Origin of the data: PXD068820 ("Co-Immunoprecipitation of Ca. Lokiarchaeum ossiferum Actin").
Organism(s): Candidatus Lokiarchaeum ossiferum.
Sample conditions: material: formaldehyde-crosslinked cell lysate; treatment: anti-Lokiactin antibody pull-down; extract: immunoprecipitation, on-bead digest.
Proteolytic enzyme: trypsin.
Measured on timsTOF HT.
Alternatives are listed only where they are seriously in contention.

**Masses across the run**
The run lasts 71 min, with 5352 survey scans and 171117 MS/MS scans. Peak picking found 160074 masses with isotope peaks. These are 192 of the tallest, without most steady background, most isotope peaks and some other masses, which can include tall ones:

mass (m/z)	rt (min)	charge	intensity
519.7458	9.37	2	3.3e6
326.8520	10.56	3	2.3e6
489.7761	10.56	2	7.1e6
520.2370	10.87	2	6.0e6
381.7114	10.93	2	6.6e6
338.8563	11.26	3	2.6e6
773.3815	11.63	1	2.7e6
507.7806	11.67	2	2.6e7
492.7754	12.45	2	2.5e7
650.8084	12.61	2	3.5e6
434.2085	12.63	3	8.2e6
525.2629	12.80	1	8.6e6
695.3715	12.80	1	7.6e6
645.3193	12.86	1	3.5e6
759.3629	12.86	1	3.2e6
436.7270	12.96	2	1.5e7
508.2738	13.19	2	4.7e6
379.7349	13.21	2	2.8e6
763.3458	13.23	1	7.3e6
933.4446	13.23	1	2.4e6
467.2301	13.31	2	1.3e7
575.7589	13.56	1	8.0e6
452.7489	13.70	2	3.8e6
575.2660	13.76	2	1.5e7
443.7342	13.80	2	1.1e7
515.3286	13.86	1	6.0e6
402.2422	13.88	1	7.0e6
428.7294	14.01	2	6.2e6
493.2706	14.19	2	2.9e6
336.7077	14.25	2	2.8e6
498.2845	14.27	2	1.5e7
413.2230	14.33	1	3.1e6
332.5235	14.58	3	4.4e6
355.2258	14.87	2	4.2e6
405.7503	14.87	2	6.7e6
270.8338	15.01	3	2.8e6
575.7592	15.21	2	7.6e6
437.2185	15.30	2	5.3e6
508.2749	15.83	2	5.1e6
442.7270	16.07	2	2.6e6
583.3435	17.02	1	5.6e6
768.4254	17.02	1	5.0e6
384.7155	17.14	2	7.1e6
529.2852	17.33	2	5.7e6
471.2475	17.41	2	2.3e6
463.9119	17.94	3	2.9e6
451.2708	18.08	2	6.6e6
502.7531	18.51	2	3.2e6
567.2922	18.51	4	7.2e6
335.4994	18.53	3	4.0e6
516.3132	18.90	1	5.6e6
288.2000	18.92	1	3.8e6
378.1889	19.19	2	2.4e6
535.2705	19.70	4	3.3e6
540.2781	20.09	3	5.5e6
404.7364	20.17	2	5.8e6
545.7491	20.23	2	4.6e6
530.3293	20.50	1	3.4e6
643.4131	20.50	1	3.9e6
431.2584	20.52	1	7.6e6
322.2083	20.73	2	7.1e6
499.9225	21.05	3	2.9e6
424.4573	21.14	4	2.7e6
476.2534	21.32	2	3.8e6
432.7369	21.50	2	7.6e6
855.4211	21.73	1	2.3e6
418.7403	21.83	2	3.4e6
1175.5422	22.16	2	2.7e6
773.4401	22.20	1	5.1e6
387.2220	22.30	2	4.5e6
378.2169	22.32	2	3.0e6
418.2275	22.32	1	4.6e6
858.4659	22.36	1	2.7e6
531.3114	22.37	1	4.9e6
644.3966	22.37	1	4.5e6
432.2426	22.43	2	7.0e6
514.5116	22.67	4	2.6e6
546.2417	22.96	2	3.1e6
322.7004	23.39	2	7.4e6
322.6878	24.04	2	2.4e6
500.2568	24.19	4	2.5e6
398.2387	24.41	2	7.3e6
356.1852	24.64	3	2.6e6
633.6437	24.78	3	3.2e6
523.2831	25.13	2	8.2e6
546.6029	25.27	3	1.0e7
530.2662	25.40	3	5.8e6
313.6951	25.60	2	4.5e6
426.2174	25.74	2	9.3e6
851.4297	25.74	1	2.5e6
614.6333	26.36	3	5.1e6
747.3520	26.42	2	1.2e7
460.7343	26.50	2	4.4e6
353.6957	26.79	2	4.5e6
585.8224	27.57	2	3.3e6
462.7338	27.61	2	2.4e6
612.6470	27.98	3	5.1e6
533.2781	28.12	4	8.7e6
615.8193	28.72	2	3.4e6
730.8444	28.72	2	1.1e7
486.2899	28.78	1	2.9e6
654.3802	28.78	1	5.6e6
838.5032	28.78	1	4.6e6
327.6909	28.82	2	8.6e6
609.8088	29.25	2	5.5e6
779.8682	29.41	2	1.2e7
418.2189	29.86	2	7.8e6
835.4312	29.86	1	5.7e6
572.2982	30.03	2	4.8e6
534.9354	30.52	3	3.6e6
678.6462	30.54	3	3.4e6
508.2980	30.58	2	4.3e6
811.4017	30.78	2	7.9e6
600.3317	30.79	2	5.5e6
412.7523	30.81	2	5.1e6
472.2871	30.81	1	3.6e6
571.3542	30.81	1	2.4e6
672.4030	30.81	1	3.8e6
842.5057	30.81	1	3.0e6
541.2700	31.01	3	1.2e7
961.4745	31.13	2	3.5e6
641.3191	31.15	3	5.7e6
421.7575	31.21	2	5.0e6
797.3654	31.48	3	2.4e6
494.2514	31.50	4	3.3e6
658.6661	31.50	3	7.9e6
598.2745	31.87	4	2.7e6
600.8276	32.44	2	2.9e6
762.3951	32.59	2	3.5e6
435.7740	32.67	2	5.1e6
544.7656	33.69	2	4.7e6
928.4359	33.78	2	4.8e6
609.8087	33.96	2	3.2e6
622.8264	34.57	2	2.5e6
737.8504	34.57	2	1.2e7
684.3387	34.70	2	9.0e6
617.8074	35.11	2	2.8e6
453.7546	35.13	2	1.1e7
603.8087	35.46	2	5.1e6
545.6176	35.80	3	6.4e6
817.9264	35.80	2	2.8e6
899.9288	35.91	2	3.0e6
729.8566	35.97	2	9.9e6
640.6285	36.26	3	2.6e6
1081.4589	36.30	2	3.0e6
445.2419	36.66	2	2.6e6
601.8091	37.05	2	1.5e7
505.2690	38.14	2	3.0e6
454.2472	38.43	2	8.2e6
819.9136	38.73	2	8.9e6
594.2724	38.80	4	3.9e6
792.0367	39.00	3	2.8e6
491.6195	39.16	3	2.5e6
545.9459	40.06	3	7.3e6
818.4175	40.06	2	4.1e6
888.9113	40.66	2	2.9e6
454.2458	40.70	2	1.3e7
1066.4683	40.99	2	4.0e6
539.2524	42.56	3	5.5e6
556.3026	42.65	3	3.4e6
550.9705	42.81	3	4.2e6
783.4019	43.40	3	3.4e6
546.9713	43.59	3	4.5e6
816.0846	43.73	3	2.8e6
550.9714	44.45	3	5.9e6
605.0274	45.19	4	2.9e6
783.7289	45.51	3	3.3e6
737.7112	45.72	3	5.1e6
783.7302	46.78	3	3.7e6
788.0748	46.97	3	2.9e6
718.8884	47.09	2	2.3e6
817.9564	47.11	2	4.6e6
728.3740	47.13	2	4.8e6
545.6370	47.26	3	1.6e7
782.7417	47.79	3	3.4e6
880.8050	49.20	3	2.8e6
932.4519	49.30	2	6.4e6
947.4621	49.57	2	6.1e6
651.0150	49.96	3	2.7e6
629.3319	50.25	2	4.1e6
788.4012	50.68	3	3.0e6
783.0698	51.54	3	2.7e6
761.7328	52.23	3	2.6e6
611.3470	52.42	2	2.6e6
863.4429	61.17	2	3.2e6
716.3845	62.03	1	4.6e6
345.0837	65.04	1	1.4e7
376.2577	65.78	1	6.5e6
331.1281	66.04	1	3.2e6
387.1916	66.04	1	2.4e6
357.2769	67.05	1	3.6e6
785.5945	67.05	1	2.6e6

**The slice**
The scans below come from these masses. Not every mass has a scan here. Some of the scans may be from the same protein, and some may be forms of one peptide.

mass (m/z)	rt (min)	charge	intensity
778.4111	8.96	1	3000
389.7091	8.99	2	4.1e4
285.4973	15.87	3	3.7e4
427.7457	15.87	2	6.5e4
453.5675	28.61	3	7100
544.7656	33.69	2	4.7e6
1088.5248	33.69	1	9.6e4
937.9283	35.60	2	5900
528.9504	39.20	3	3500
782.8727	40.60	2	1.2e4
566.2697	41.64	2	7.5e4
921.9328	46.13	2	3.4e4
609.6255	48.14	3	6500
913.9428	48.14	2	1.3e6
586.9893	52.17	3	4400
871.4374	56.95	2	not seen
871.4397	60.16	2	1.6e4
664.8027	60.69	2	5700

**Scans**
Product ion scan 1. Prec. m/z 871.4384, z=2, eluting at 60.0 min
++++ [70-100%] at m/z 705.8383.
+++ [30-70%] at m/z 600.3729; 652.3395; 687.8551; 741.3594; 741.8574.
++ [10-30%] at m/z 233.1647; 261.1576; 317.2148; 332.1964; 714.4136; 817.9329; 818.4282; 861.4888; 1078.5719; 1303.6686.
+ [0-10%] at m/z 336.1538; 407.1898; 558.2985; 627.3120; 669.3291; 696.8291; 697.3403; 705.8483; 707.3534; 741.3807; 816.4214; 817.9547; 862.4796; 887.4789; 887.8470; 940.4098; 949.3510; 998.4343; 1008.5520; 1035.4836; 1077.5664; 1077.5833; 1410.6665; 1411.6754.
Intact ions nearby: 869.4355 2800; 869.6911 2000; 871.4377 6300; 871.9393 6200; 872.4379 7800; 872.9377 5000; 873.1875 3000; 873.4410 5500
Labelled peaks: 317.21 y3 | 600.37 y6 | 714.41 y7 | 861.49 y8 | 1008.55 y9 | 1410.67 y12 | 705.84 y12(2+) | 741.36 y13(2+) | 261.16 b2 | 332.20 b3 | 696.83 y12-H2O(2+) | 233.16 a2 | 741.86 y13(2+) 13C
Ranked matches:
- FLAP[Oxidation]EC[Carbamidomethyl]FFNPSVIGK | 75%
Source protein: Actin, cytoplasmic 2 (NEF87_003313, A0ABY6HUK8), if the peptide is right

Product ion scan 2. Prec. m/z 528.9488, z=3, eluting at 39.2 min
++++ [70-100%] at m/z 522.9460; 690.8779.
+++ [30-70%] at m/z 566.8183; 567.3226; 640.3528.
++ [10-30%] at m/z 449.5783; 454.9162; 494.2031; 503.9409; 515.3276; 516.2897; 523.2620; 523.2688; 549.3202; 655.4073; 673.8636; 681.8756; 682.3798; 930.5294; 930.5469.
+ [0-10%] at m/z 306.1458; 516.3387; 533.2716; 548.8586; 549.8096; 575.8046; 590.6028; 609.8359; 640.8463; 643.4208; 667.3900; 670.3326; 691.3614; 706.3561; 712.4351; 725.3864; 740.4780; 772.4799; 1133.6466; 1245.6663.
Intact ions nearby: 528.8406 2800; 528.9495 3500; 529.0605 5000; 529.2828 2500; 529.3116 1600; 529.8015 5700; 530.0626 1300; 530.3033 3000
Labelled peaks: 515.33 y4 | 643.42 y5 | 772.48 y6 | 930.53 y8 | 516.29 y9(2+) | 566.82 y10(2+) | 640.35 y11(2+) | 690.88 y12(2+) | 306.15 b3 | 681.88 y12-H2O(2+) | 522.95 precursor-H2O(3+) | 523.27 precursor-NH3(3+) | 567.32 y10(2+) 13C | 682.38 y12-H2O(2+) 13C
Ranked matches:
- GFTFTTSAEKQIVR | 99%
Source protein: Actin, cytoplasmic 2 (NEF87_003313, A0ABY6HUK8)

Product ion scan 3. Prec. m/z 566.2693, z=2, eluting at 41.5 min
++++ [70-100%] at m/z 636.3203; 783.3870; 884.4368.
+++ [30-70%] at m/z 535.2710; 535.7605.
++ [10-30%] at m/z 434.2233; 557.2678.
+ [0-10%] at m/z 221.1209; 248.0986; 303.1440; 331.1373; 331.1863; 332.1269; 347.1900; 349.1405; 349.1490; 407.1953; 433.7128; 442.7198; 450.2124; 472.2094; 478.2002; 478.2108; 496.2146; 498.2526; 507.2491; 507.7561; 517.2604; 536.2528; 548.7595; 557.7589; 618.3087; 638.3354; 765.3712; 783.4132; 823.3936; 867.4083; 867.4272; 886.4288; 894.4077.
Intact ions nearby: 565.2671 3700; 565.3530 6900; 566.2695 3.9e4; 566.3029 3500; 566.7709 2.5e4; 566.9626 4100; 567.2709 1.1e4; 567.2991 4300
Labelled peaks: 347.19 y3 | 434.22 y4 | 535.27 y5 | 636.32 y6 | 783.39 y7 | 884.44 y8 | 442.72 y8(2+) | 248.10 b2 | 349.15 b3 | 496.21 b4 | 517.26 y5-H2O | 618.31 y6-H2O | 765.37 y7-H2O | 867.41 y8-NH3 | 433.71 y8-H2O(2+) | 507.25 y9-H2O(2+) | 331.14 b3-H2O | 478.21 b4-H2O | 557.27 precursor-H2O(2+) | 557.76 precursor-NH3(2+)
Ranked matches:
- [Carbamyl]-GFTFTTSAEK | 80%
Source protein: Actin, cytoplasmic 2 (NEF87_003313, A0ABY6HUK8), if the peptide is right

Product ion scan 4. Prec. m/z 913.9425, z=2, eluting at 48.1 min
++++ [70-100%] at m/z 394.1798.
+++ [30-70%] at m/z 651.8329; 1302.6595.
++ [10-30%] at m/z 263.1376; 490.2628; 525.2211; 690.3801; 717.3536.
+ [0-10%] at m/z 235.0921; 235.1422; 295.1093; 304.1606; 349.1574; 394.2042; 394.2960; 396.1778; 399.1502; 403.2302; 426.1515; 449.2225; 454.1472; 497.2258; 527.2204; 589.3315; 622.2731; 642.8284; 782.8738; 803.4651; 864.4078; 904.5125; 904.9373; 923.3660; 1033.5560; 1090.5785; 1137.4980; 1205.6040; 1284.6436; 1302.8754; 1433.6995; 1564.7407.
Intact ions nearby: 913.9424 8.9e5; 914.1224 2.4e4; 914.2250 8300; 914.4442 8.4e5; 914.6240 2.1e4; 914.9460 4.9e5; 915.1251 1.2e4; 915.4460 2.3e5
Labelled peaks: 304.16 y2 | 403.23 y3 | 490.26 y4 | 589.33 y5 | 690.38 y6 | 803.47 y7 | 904.51 y8 | 1033.56 y9 | 1090.58 y10 | 1205.60 y11 | 1302.66 y12 | 651.83 y12(2+) | 1433.70 y13 | 717.35 y13(2+) | 1564.74 y14 | 782.87 y14(2+) | 864.41 y15(2+) | 263.14 b2 | 394.18 b3 | 525.22 b4 | 622.27 b5 | 923.37 b8 | 1137.50 b10 | 1284.64 y12-H2O | 642.83 y12-H2O(2+) | 235.14 a2 | 497.23 a4 | 904.94 precursor-H2O(2+) | 295.11 int(YM) | 399.15 int(PDGE) | 426.15 int(YMM)
Ranked matches:
- VYMMPDGETITVSVER | 99%
Source protein: Actin, cytoplasmic 2 (NEF87_003313, A0ABY6HUK8)

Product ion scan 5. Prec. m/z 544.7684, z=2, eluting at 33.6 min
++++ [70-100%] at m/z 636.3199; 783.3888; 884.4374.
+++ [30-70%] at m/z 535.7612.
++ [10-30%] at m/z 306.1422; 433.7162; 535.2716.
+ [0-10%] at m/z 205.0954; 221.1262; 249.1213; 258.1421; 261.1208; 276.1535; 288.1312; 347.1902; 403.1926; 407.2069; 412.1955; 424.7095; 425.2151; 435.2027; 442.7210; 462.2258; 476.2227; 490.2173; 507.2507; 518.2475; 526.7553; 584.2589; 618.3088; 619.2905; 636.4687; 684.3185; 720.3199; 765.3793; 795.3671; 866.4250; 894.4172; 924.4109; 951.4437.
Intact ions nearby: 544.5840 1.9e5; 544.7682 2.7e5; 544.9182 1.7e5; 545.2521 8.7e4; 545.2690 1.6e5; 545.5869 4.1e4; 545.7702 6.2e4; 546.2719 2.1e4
Labelled peaks: 276.15 y2 | 347.19 y3 | 535.27 y5 | 636.32 y6 | 783.39 y7 | 884.44 y8 | 442.72 y8(2+) | 205.10 b2 | 306.14 b3 | 258.14 y2-H2O | 518.25 y5-NH3 | 618.31 y6-H2O | 619.29 y6-NH3 | 765.38 y7-H2O | 866.43 y8-H2O | 433.72 y8-H2O(2+) | 507.25 y9-H2O(2+) | 288.13 b3-H2O | 435.20 b4-H2O | 795.37 b8-H2O | 924.41 b9-H2O | 535.76 precursor-H2O(2+) | 221.13 int(FT-CO) | 249.12 int(FT)
Ranked matches:
- GFTFTTSAEK | 99%
Source protein: Actin, cytoplasmic 2 (NEF87_003313, A0ABY6HUK8)

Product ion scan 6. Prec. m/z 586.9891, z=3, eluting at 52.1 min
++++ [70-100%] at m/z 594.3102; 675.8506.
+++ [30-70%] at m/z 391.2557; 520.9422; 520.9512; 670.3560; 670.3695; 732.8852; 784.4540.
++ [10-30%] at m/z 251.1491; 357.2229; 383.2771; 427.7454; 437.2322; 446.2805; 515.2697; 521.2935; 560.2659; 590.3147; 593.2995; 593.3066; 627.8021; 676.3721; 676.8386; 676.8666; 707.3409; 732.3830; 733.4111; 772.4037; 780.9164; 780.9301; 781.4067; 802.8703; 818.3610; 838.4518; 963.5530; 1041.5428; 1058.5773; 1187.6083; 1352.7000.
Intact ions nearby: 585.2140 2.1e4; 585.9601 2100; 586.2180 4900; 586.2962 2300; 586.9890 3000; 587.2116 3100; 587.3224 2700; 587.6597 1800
Labelled peaks: 446.28 y4 | 670.37 y6 | 427.75 y8(2+) | 1058.58 y10 | 1187.61 y11 | 594.31 y11(2+) | 675.85 y12(2+) | 732.38 y13(2+) | 780.92 y14(2+) | 520.94 y14(3+) | 357.22 y3-H2O | 1041.54 y10-NH3 | 772.40 y14-NH3(2+) | 707.34 int(PIYEGF) | 732.89 y13(2+) 13C
Ranked matches:
- VVPIYEGFALSHAISR | 99%
Source protein: Actin, cytoplasmic 2 (NEF87_003313, A0ABY6HUK8)

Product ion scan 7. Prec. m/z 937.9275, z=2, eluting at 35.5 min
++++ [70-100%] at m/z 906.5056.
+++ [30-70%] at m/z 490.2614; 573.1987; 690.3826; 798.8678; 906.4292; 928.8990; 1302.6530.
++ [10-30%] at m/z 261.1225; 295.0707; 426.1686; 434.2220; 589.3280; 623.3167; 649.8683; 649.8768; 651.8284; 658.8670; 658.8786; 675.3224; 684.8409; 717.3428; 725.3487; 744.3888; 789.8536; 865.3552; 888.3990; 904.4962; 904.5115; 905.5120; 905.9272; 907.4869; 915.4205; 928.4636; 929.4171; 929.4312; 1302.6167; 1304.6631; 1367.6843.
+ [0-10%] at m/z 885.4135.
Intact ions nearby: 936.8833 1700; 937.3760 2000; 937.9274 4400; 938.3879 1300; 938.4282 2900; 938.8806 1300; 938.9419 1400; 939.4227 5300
Labelled peaks: 490.26 y4 | 589.33 y5 | 690.38 y6 | 904.51 y8 | 1302.65 y12 | 651.83 y12(2+) | 725.35 y13(2+) | 888.40 y15(2+) | 426.17 b3 | 573.20 b4 | 905.93 precursor-CH4SO(2+) | 929.42 precursor-NH3(2+) | 906.43 precursor-CH4SO(2+) 13C
Ranked matches:
- VYM[Dioxidation]M[Oxidation]PDGETITVSVER | 40%
Source protein: Actin, cytoplasmic 2 (NEF87_003313, A0ABY6HUK8), if the peptide is right

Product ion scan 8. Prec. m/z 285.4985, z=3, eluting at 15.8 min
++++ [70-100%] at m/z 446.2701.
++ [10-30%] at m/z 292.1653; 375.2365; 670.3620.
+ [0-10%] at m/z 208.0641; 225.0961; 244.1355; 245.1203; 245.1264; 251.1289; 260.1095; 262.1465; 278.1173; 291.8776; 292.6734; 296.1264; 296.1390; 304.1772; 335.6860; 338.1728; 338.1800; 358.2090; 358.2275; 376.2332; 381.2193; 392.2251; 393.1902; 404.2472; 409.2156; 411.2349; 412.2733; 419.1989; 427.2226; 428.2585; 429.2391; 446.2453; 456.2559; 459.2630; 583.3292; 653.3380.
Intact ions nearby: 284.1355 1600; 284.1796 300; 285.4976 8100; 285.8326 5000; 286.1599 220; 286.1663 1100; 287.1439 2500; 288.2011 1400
Labelled peaks: 262.15 y2 | 375.24 y3 | 446.27 y4 | 583.33 y5 | 292.17 y5(2+) | 670.36 y6 | 335.69 y6(2+) | 392.23 y7(2+) | 409.22 b4 | 245.13 y2-NH3 | 358.21 y3-NH3 | 428.26 y4-H2O | 429.24 y4-NH3 | 653.34 y6-NH3 | 225.10 int(SH) | 338.18 int(LSH)
Ranked matches:
- ALSHAISR | 99%
Source protein: Actin, cytoplasmic 2 (NEF87_003313, A0ABY6HUK8)

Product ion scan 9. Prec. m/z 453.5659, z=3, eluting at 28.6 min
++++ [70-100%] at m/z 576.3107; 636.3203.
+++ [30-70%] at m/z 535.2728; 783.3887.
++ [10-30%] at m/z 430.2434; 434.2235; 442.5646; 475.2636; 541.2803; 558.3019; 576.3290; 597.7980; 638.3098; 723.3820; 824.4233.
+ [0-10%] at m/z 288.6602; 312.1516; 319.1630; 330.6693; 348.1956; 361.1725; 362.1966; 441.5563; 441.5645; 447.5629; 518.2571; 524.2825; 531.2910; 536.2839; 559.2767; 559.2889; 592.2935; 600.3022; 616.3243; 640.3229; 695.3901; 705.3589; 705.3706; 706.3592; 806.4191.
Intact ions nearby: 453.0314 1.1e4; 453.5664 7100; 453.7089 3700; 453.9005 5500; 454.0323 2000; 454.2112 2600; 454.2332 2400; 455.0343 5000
Labelled peaks: 434.22 y4 | 535.27 y5 | 636.32 y6 | 783.39 y7 | 475.26 b4 | 576.31 b5 | 288.66 b5(2+) | 723.38 b6 | 362.20 b6(2+) | 824.42 b7 | 558.30 b5-H2O | 559.29 b5-NH3 | 705.37 b6-H2O | 706.36 b6-NH3 | 806.42 b7-H2O | 597.80 b11-H2O(2+) | 695.39 a6 | 447.56 precursor-H2O(3+) | 361.17 int(TTSA)
Ranked matches:
- QK[Methyl]GFTFTTSAEK | 35%
Source protein: Actin, cytoplasmic 2 (NEF87_003313, A0ABY6HUK8), if the peptide is right

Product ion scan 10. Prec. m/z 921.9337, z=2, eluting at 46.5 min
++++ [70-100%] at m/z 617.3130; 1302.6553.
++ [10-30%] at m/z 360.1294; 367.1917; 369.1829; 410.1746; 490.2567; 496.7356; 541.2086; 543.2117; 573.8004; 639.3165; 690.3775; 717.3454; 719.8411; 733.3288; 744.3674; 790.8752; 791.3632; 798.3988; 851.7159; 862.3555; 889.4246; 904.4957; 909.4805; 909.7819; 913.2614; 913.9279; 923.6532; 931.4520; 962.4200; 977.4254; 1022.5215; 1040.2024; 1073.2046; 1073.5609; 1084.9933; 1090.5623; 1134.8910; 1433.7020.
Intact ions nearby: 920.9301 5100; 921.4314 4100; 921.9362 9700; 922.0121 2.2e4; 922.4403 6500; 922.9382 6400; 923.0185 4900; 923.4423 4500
Relative to scan 4, this peptide measures about 15.98 Da heavier. Recurring here: scan 4's y4, y6, y8, y10, y12, y13 and y13(2+). Moved by the same mass, divided by the ion's charge: scan 4's b4 to 541.21, y14(2+) to 790.88.
Labelled peaks: 490.26 y4 | 690.38 y6 | 904.50 y8 | 1090.56 y10 | 1302.66 y12 | 1433.70 y13 | 717.35 y13(2+) | 790.88 y14(2+) | 410.17 b3 | 541.21 b4 | 1073.56 y10-NH3
Ranked matches:
- VYM[Oxidation]MPDGETITVSVER | 85%
Source protein: Actin, cytoplasmic 2 (NEF87_003313, A0ABY6HUK8)

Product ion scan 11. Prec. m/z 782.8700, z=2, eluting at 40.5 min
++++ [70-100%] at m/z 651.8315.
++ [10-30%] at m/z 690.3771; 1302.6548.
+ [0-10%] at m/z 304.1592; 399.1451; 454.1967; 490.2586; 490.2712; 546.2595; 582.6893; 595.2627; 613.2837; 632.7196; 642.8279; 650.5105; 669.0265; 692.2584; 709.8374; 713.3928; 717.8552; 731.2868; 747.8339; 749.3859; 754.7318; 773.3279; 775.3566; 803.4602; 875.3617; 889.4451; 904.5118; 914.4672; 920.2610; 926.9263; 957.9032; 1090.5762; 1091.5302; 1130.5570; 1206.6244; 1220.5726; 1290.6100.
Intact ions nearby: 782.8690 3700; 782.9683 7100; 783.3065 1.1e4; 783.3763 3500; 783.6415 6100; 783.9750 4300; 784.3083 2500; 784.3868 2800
Compared with scan 4, this peptide measures about 262.14 Da lighter. Shared peaks include that scan's y2, y4, y6, y7, y8, y10, y12 and y12(2+). Shifted by that mass: that scan's b10 to 875.36 (b8 here).
Labelled peaks: 304.16 y2 | 490.26 y4 | 690.38 y6 | 803.46 y7 | 904.51 y8 | 1090.58 y10 | 1302.65 y12 | 651.83 y12(2+) | 875.36 b8 | 642.83 y12-H2O(2+) | 613.28 int(PDGETI)
Ranked matches:
- MMPDGETITVSVER | 99%
Source protein: Actin, cytoplasmic 2 (NEF87_003313, A0ABY6HUK8)

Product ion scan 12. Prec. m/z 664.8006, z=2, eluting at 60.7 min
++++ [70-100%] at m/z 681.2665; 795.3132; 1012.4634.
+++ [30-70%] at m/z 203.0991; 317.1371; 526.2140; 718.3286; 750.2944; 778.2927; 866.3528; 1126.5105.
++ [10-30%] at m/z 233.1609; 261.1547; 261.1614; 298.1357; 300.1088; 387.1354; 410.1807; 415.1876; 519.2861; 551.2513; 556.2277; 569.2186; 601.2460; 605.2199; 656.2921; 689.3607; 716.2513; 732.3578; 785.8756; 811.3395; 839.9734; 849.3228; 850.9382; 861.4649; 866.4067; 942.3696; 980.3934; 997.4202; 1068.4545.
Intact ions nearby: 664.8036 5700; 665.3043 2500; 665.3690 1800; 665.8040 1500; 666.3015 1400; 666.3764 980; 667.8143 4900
Labelled peaks: 997.42 y8 | 1068.45 y9 | 261.16 b2 | 718.33 b6 | 1012.46 b8 | 1126.51 b9 | 980.39 y8-NH3 | 656.29 precursor-NH3(2+) | 387.14 int(PEC[Carbamidomethyl]) | 569.22 int(C[Carbamidomethyl]FFN) | 795.31 int(PEC[Carbamidomethyl]FFN)
Ranked matches:
- FLAPEC[Carbamidomethyl]FFNPS | 99%
Source protein: Actin, cytoplasmic 2 (NEF87_003313, A0ABY6HUK8)

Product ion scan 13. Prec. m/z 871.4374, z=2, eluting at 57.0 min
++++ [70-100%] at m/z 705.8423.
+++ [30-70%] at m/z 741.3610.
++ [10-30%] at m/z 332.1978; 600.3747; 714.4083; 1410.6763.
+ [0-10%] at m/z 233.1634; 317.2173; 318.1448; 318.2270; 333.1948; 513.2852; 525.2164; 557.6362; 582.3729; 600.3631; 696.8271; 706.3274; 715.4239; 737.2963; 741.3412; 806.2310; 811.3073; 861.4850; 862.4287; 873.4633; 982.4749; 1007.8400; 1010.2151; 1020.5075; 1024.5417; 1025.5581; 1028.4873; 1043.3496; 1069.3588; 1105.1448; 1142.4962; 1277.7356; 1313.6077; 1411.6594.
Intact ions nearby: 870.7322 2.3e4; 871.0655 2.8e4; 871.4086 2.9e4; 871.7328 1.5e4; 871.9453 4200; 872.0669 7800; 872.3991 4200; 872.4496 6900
Labelled peaks: none made
Ranked matches: not identified

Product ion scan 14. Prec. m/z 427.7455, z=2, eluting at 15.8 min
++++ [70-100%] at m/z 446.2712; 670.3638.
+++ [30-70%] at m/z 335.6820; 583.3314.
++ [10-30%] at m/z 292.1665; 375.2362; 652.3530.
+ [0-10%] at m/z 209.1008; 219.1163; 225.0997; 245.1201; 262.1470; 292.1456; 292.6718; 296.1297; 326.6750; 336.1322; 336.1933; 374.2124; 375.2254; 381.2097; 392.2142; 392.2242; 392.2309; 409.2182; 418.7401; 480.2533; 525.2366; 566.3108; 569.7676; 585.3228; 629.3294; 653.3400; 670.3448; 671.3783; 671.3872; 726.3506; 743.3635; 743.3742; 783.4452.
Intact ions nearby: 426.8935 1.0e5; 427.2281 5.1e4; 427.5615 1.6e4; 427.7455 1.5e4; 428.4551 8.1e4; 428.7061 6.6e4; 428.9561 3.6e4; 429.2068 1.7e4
The same neutral mass as scan 8, in a different charge state and at about the same time. Shared peaks include that scan's y2, y3, y4, y5, y5(2+), y6, y6(2+) and y7(2+).
Labelled peaks: 262.15 y2 | 375.24 y3 | 446.27 y4 | 583.33 y5 | 292.17 y5(2+) | 670.36 y6 | 335.68 y6(2+) | 783.45 y7 | 392.22 y7(2+) | 409.22 b4 | 480.25 b5 | 245.12 y2-NH3 | 566.31 y5-NH3 | 652.35 y6-H2O | 653.34 y6-NH3 | 326.68 y6-H2O(2+) | 418.74 precursor-H2O(2+) | 209.10 int(HA) | 225.10 int(SH)
Ranked matches:
- ALSHAISR | 99%
Source protein: Actin, cytoplasmic 2 (NEF87_003313, A0ABY6HUK8)

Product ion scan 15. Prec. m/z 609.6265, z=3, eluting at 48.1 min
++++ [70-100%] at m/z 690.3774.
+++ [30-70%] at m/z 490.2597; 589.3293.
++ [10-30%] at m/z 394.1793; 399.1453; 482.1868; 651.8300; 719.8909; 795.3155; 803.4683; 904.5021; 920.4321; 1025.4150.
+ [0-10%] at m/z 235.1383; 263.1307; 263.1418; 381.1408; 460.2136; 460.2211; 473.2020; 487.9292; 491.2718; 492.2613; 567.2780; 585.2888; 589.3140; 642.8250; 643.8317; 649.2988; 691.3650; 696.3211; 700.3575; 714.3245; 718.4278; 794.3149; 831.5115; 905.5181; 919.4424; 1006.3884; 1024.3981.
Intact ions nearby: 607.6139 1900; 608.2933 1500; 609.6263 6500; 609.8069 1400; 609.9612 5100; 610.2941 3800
The same neutral mass as scan 4, in a different charge state and at about the same time. The peaks in common include scan 4's b2, b3, y4, y5, y6, y7, y8 and y12(2+).
Labelled peaks: 490.26 y4 | 589.33 y5 | 690.38 y6 | 803.47 y7 | 904.50 y8 | 651.83 y12(2+) | 263.14 b2 | 394.18 b3 | 794.31 b7 | 1024.40 b9 | 642.83 y12-H2O(2+) | 1006.39 b9-H2O
Ranked matches:
- VYMMPDGETITVSVER | 99%
Source protein: Actin, cytoplasmic 2 (NEF87_003313, A0ABY6HUK8)

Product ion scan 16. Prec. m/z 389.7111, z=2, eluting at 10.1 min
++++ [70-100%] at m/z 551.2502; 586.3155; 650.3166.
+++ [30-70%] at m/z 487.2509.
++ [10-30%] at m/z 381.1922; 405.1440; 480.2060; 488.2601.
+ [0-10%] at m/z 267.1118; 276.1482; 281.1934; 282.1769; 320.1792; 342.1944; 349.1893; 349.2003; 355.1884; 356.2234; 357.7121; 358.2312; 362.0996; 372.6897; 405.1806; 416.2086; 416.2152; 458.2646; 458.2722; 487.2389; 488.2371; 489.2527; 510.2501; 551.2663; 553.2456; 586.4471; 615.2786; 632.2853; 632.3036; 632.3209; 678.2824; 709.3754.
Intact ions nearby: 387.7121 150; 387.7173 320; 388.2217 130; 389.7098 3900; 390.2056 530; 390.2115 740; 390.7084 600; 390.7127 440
Labelled peaks: 480.21 y4 | 551.25 y5 | 650.32 y6 | 356.22 b4 | 632.30 b6 | 405.18 y3-H2O | 416.21 y4-CH4SO | 487.25 y5-CH4SO | 586.32 y6-CH4SO | 281.19 b3-H2O | 282.18 b3-NH3 | 615.28 b6-NH3 | 381.19 precursor-NH3(2+) | 405.14 int(AGM[Oxidation]E)
Ranked matches:
- KVAGM[Oxidation]EK | 98%
Source protein: Actin, cytoplasmic 2 (NEF87_003313, A0ABY6HUK8)

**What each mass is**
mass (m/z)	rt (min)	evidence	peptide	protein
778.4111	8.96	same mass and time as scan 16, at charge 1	KVAGM[Oxidation]EK	Actin, cytoplasmic 2 (A0ABY6HUK8)
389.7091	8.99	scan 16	KVAGM[Oxidation]EK	Actin, cytoplasmic 2 (A0ABY6HUK8)
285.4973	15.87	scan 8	ALSHAISR	Actin, cytoplasmic 2 (A0ABY6HUK8)
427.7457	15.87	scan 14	ALSHAISR	Actin, cytoplasmic 2 (A0ABY6HUK8)
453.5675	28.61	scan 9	QK[Methyl]GFTFTTSAEK (only a guess)	Actin, cytoplasmic 2 (A0ABY6HUK8), if the peptide is right
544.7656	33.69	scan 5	GFTFTTSAEK	Actin, cytoplasmic 2 (A0ABY6HUK8)
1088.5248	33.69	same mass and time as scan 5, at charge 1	GFTFTTSAEK	Actin, cytoplasmic 2 (A0ABY6HUK8)
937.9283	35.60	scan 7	VYM[Dioxidation]M[Oxidation]PDGETITVSVER (only a guess)	Actin, cytoplasmic 2 (A0ABY6HUK8), if the peptide is right
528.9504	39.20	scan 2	GFTFTTSAEKQIVR	Actin, cytoplasmic 2 (A0ABY6HUK8)
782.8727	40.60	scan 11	MMPDGETITVSVER	Actin, cytoplasmic 2 (A0ABY6HUK8)
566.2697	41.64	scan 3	[Carbamyl]-GFTFTTSAEK (uncertain)	Actin, cytoplasmic 2 (A0ABY6HUK8), if the peptide is right
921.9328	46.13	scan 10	VYM[Oxidation]MPDGETITVSVER	Actin, cytoplasmic 2 (A0ABY6HUK8)
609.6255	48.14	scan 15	VYMMPDGETITVSVER	Actin, cytoplasmic 2 (A0ABY6HUK8)
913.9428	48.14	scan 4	VYMMPDGETITVSVER	Actin, cytoplasmic 2 (A0ABY6HUK8)
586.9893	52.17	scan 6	VVPIYEGFALSHAISR	Actin, cytoplasmic 2 (A0ABY6HUK8)
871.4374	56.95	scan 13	unknown	-
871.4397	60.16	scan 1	FLAP[Oxidation]EC[Carbamidomethyl]FFNPSVIGK (uncertain)	Actin, cytoplasmic 2 (A0ABY6HUK8), if the peptide is right
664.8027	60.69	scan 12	FLAPEC[Carbamidomethyl]FFNPS	Actin, cytoplasmic 2 (A0ABY6HUK8)

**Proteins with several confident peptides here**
- Scans 2, 4, 5, 6, 8, 10, 11, 12, 14, 15 and 16: 8 peptides of Actin, cytoplasmic 2 (NEF87_003313, A0ABY6HUK8). These scans cover residues 165-180, 200-213 and 235-268 of its 377 residues. Scans 1, 3, 7 and 9 may belong here too.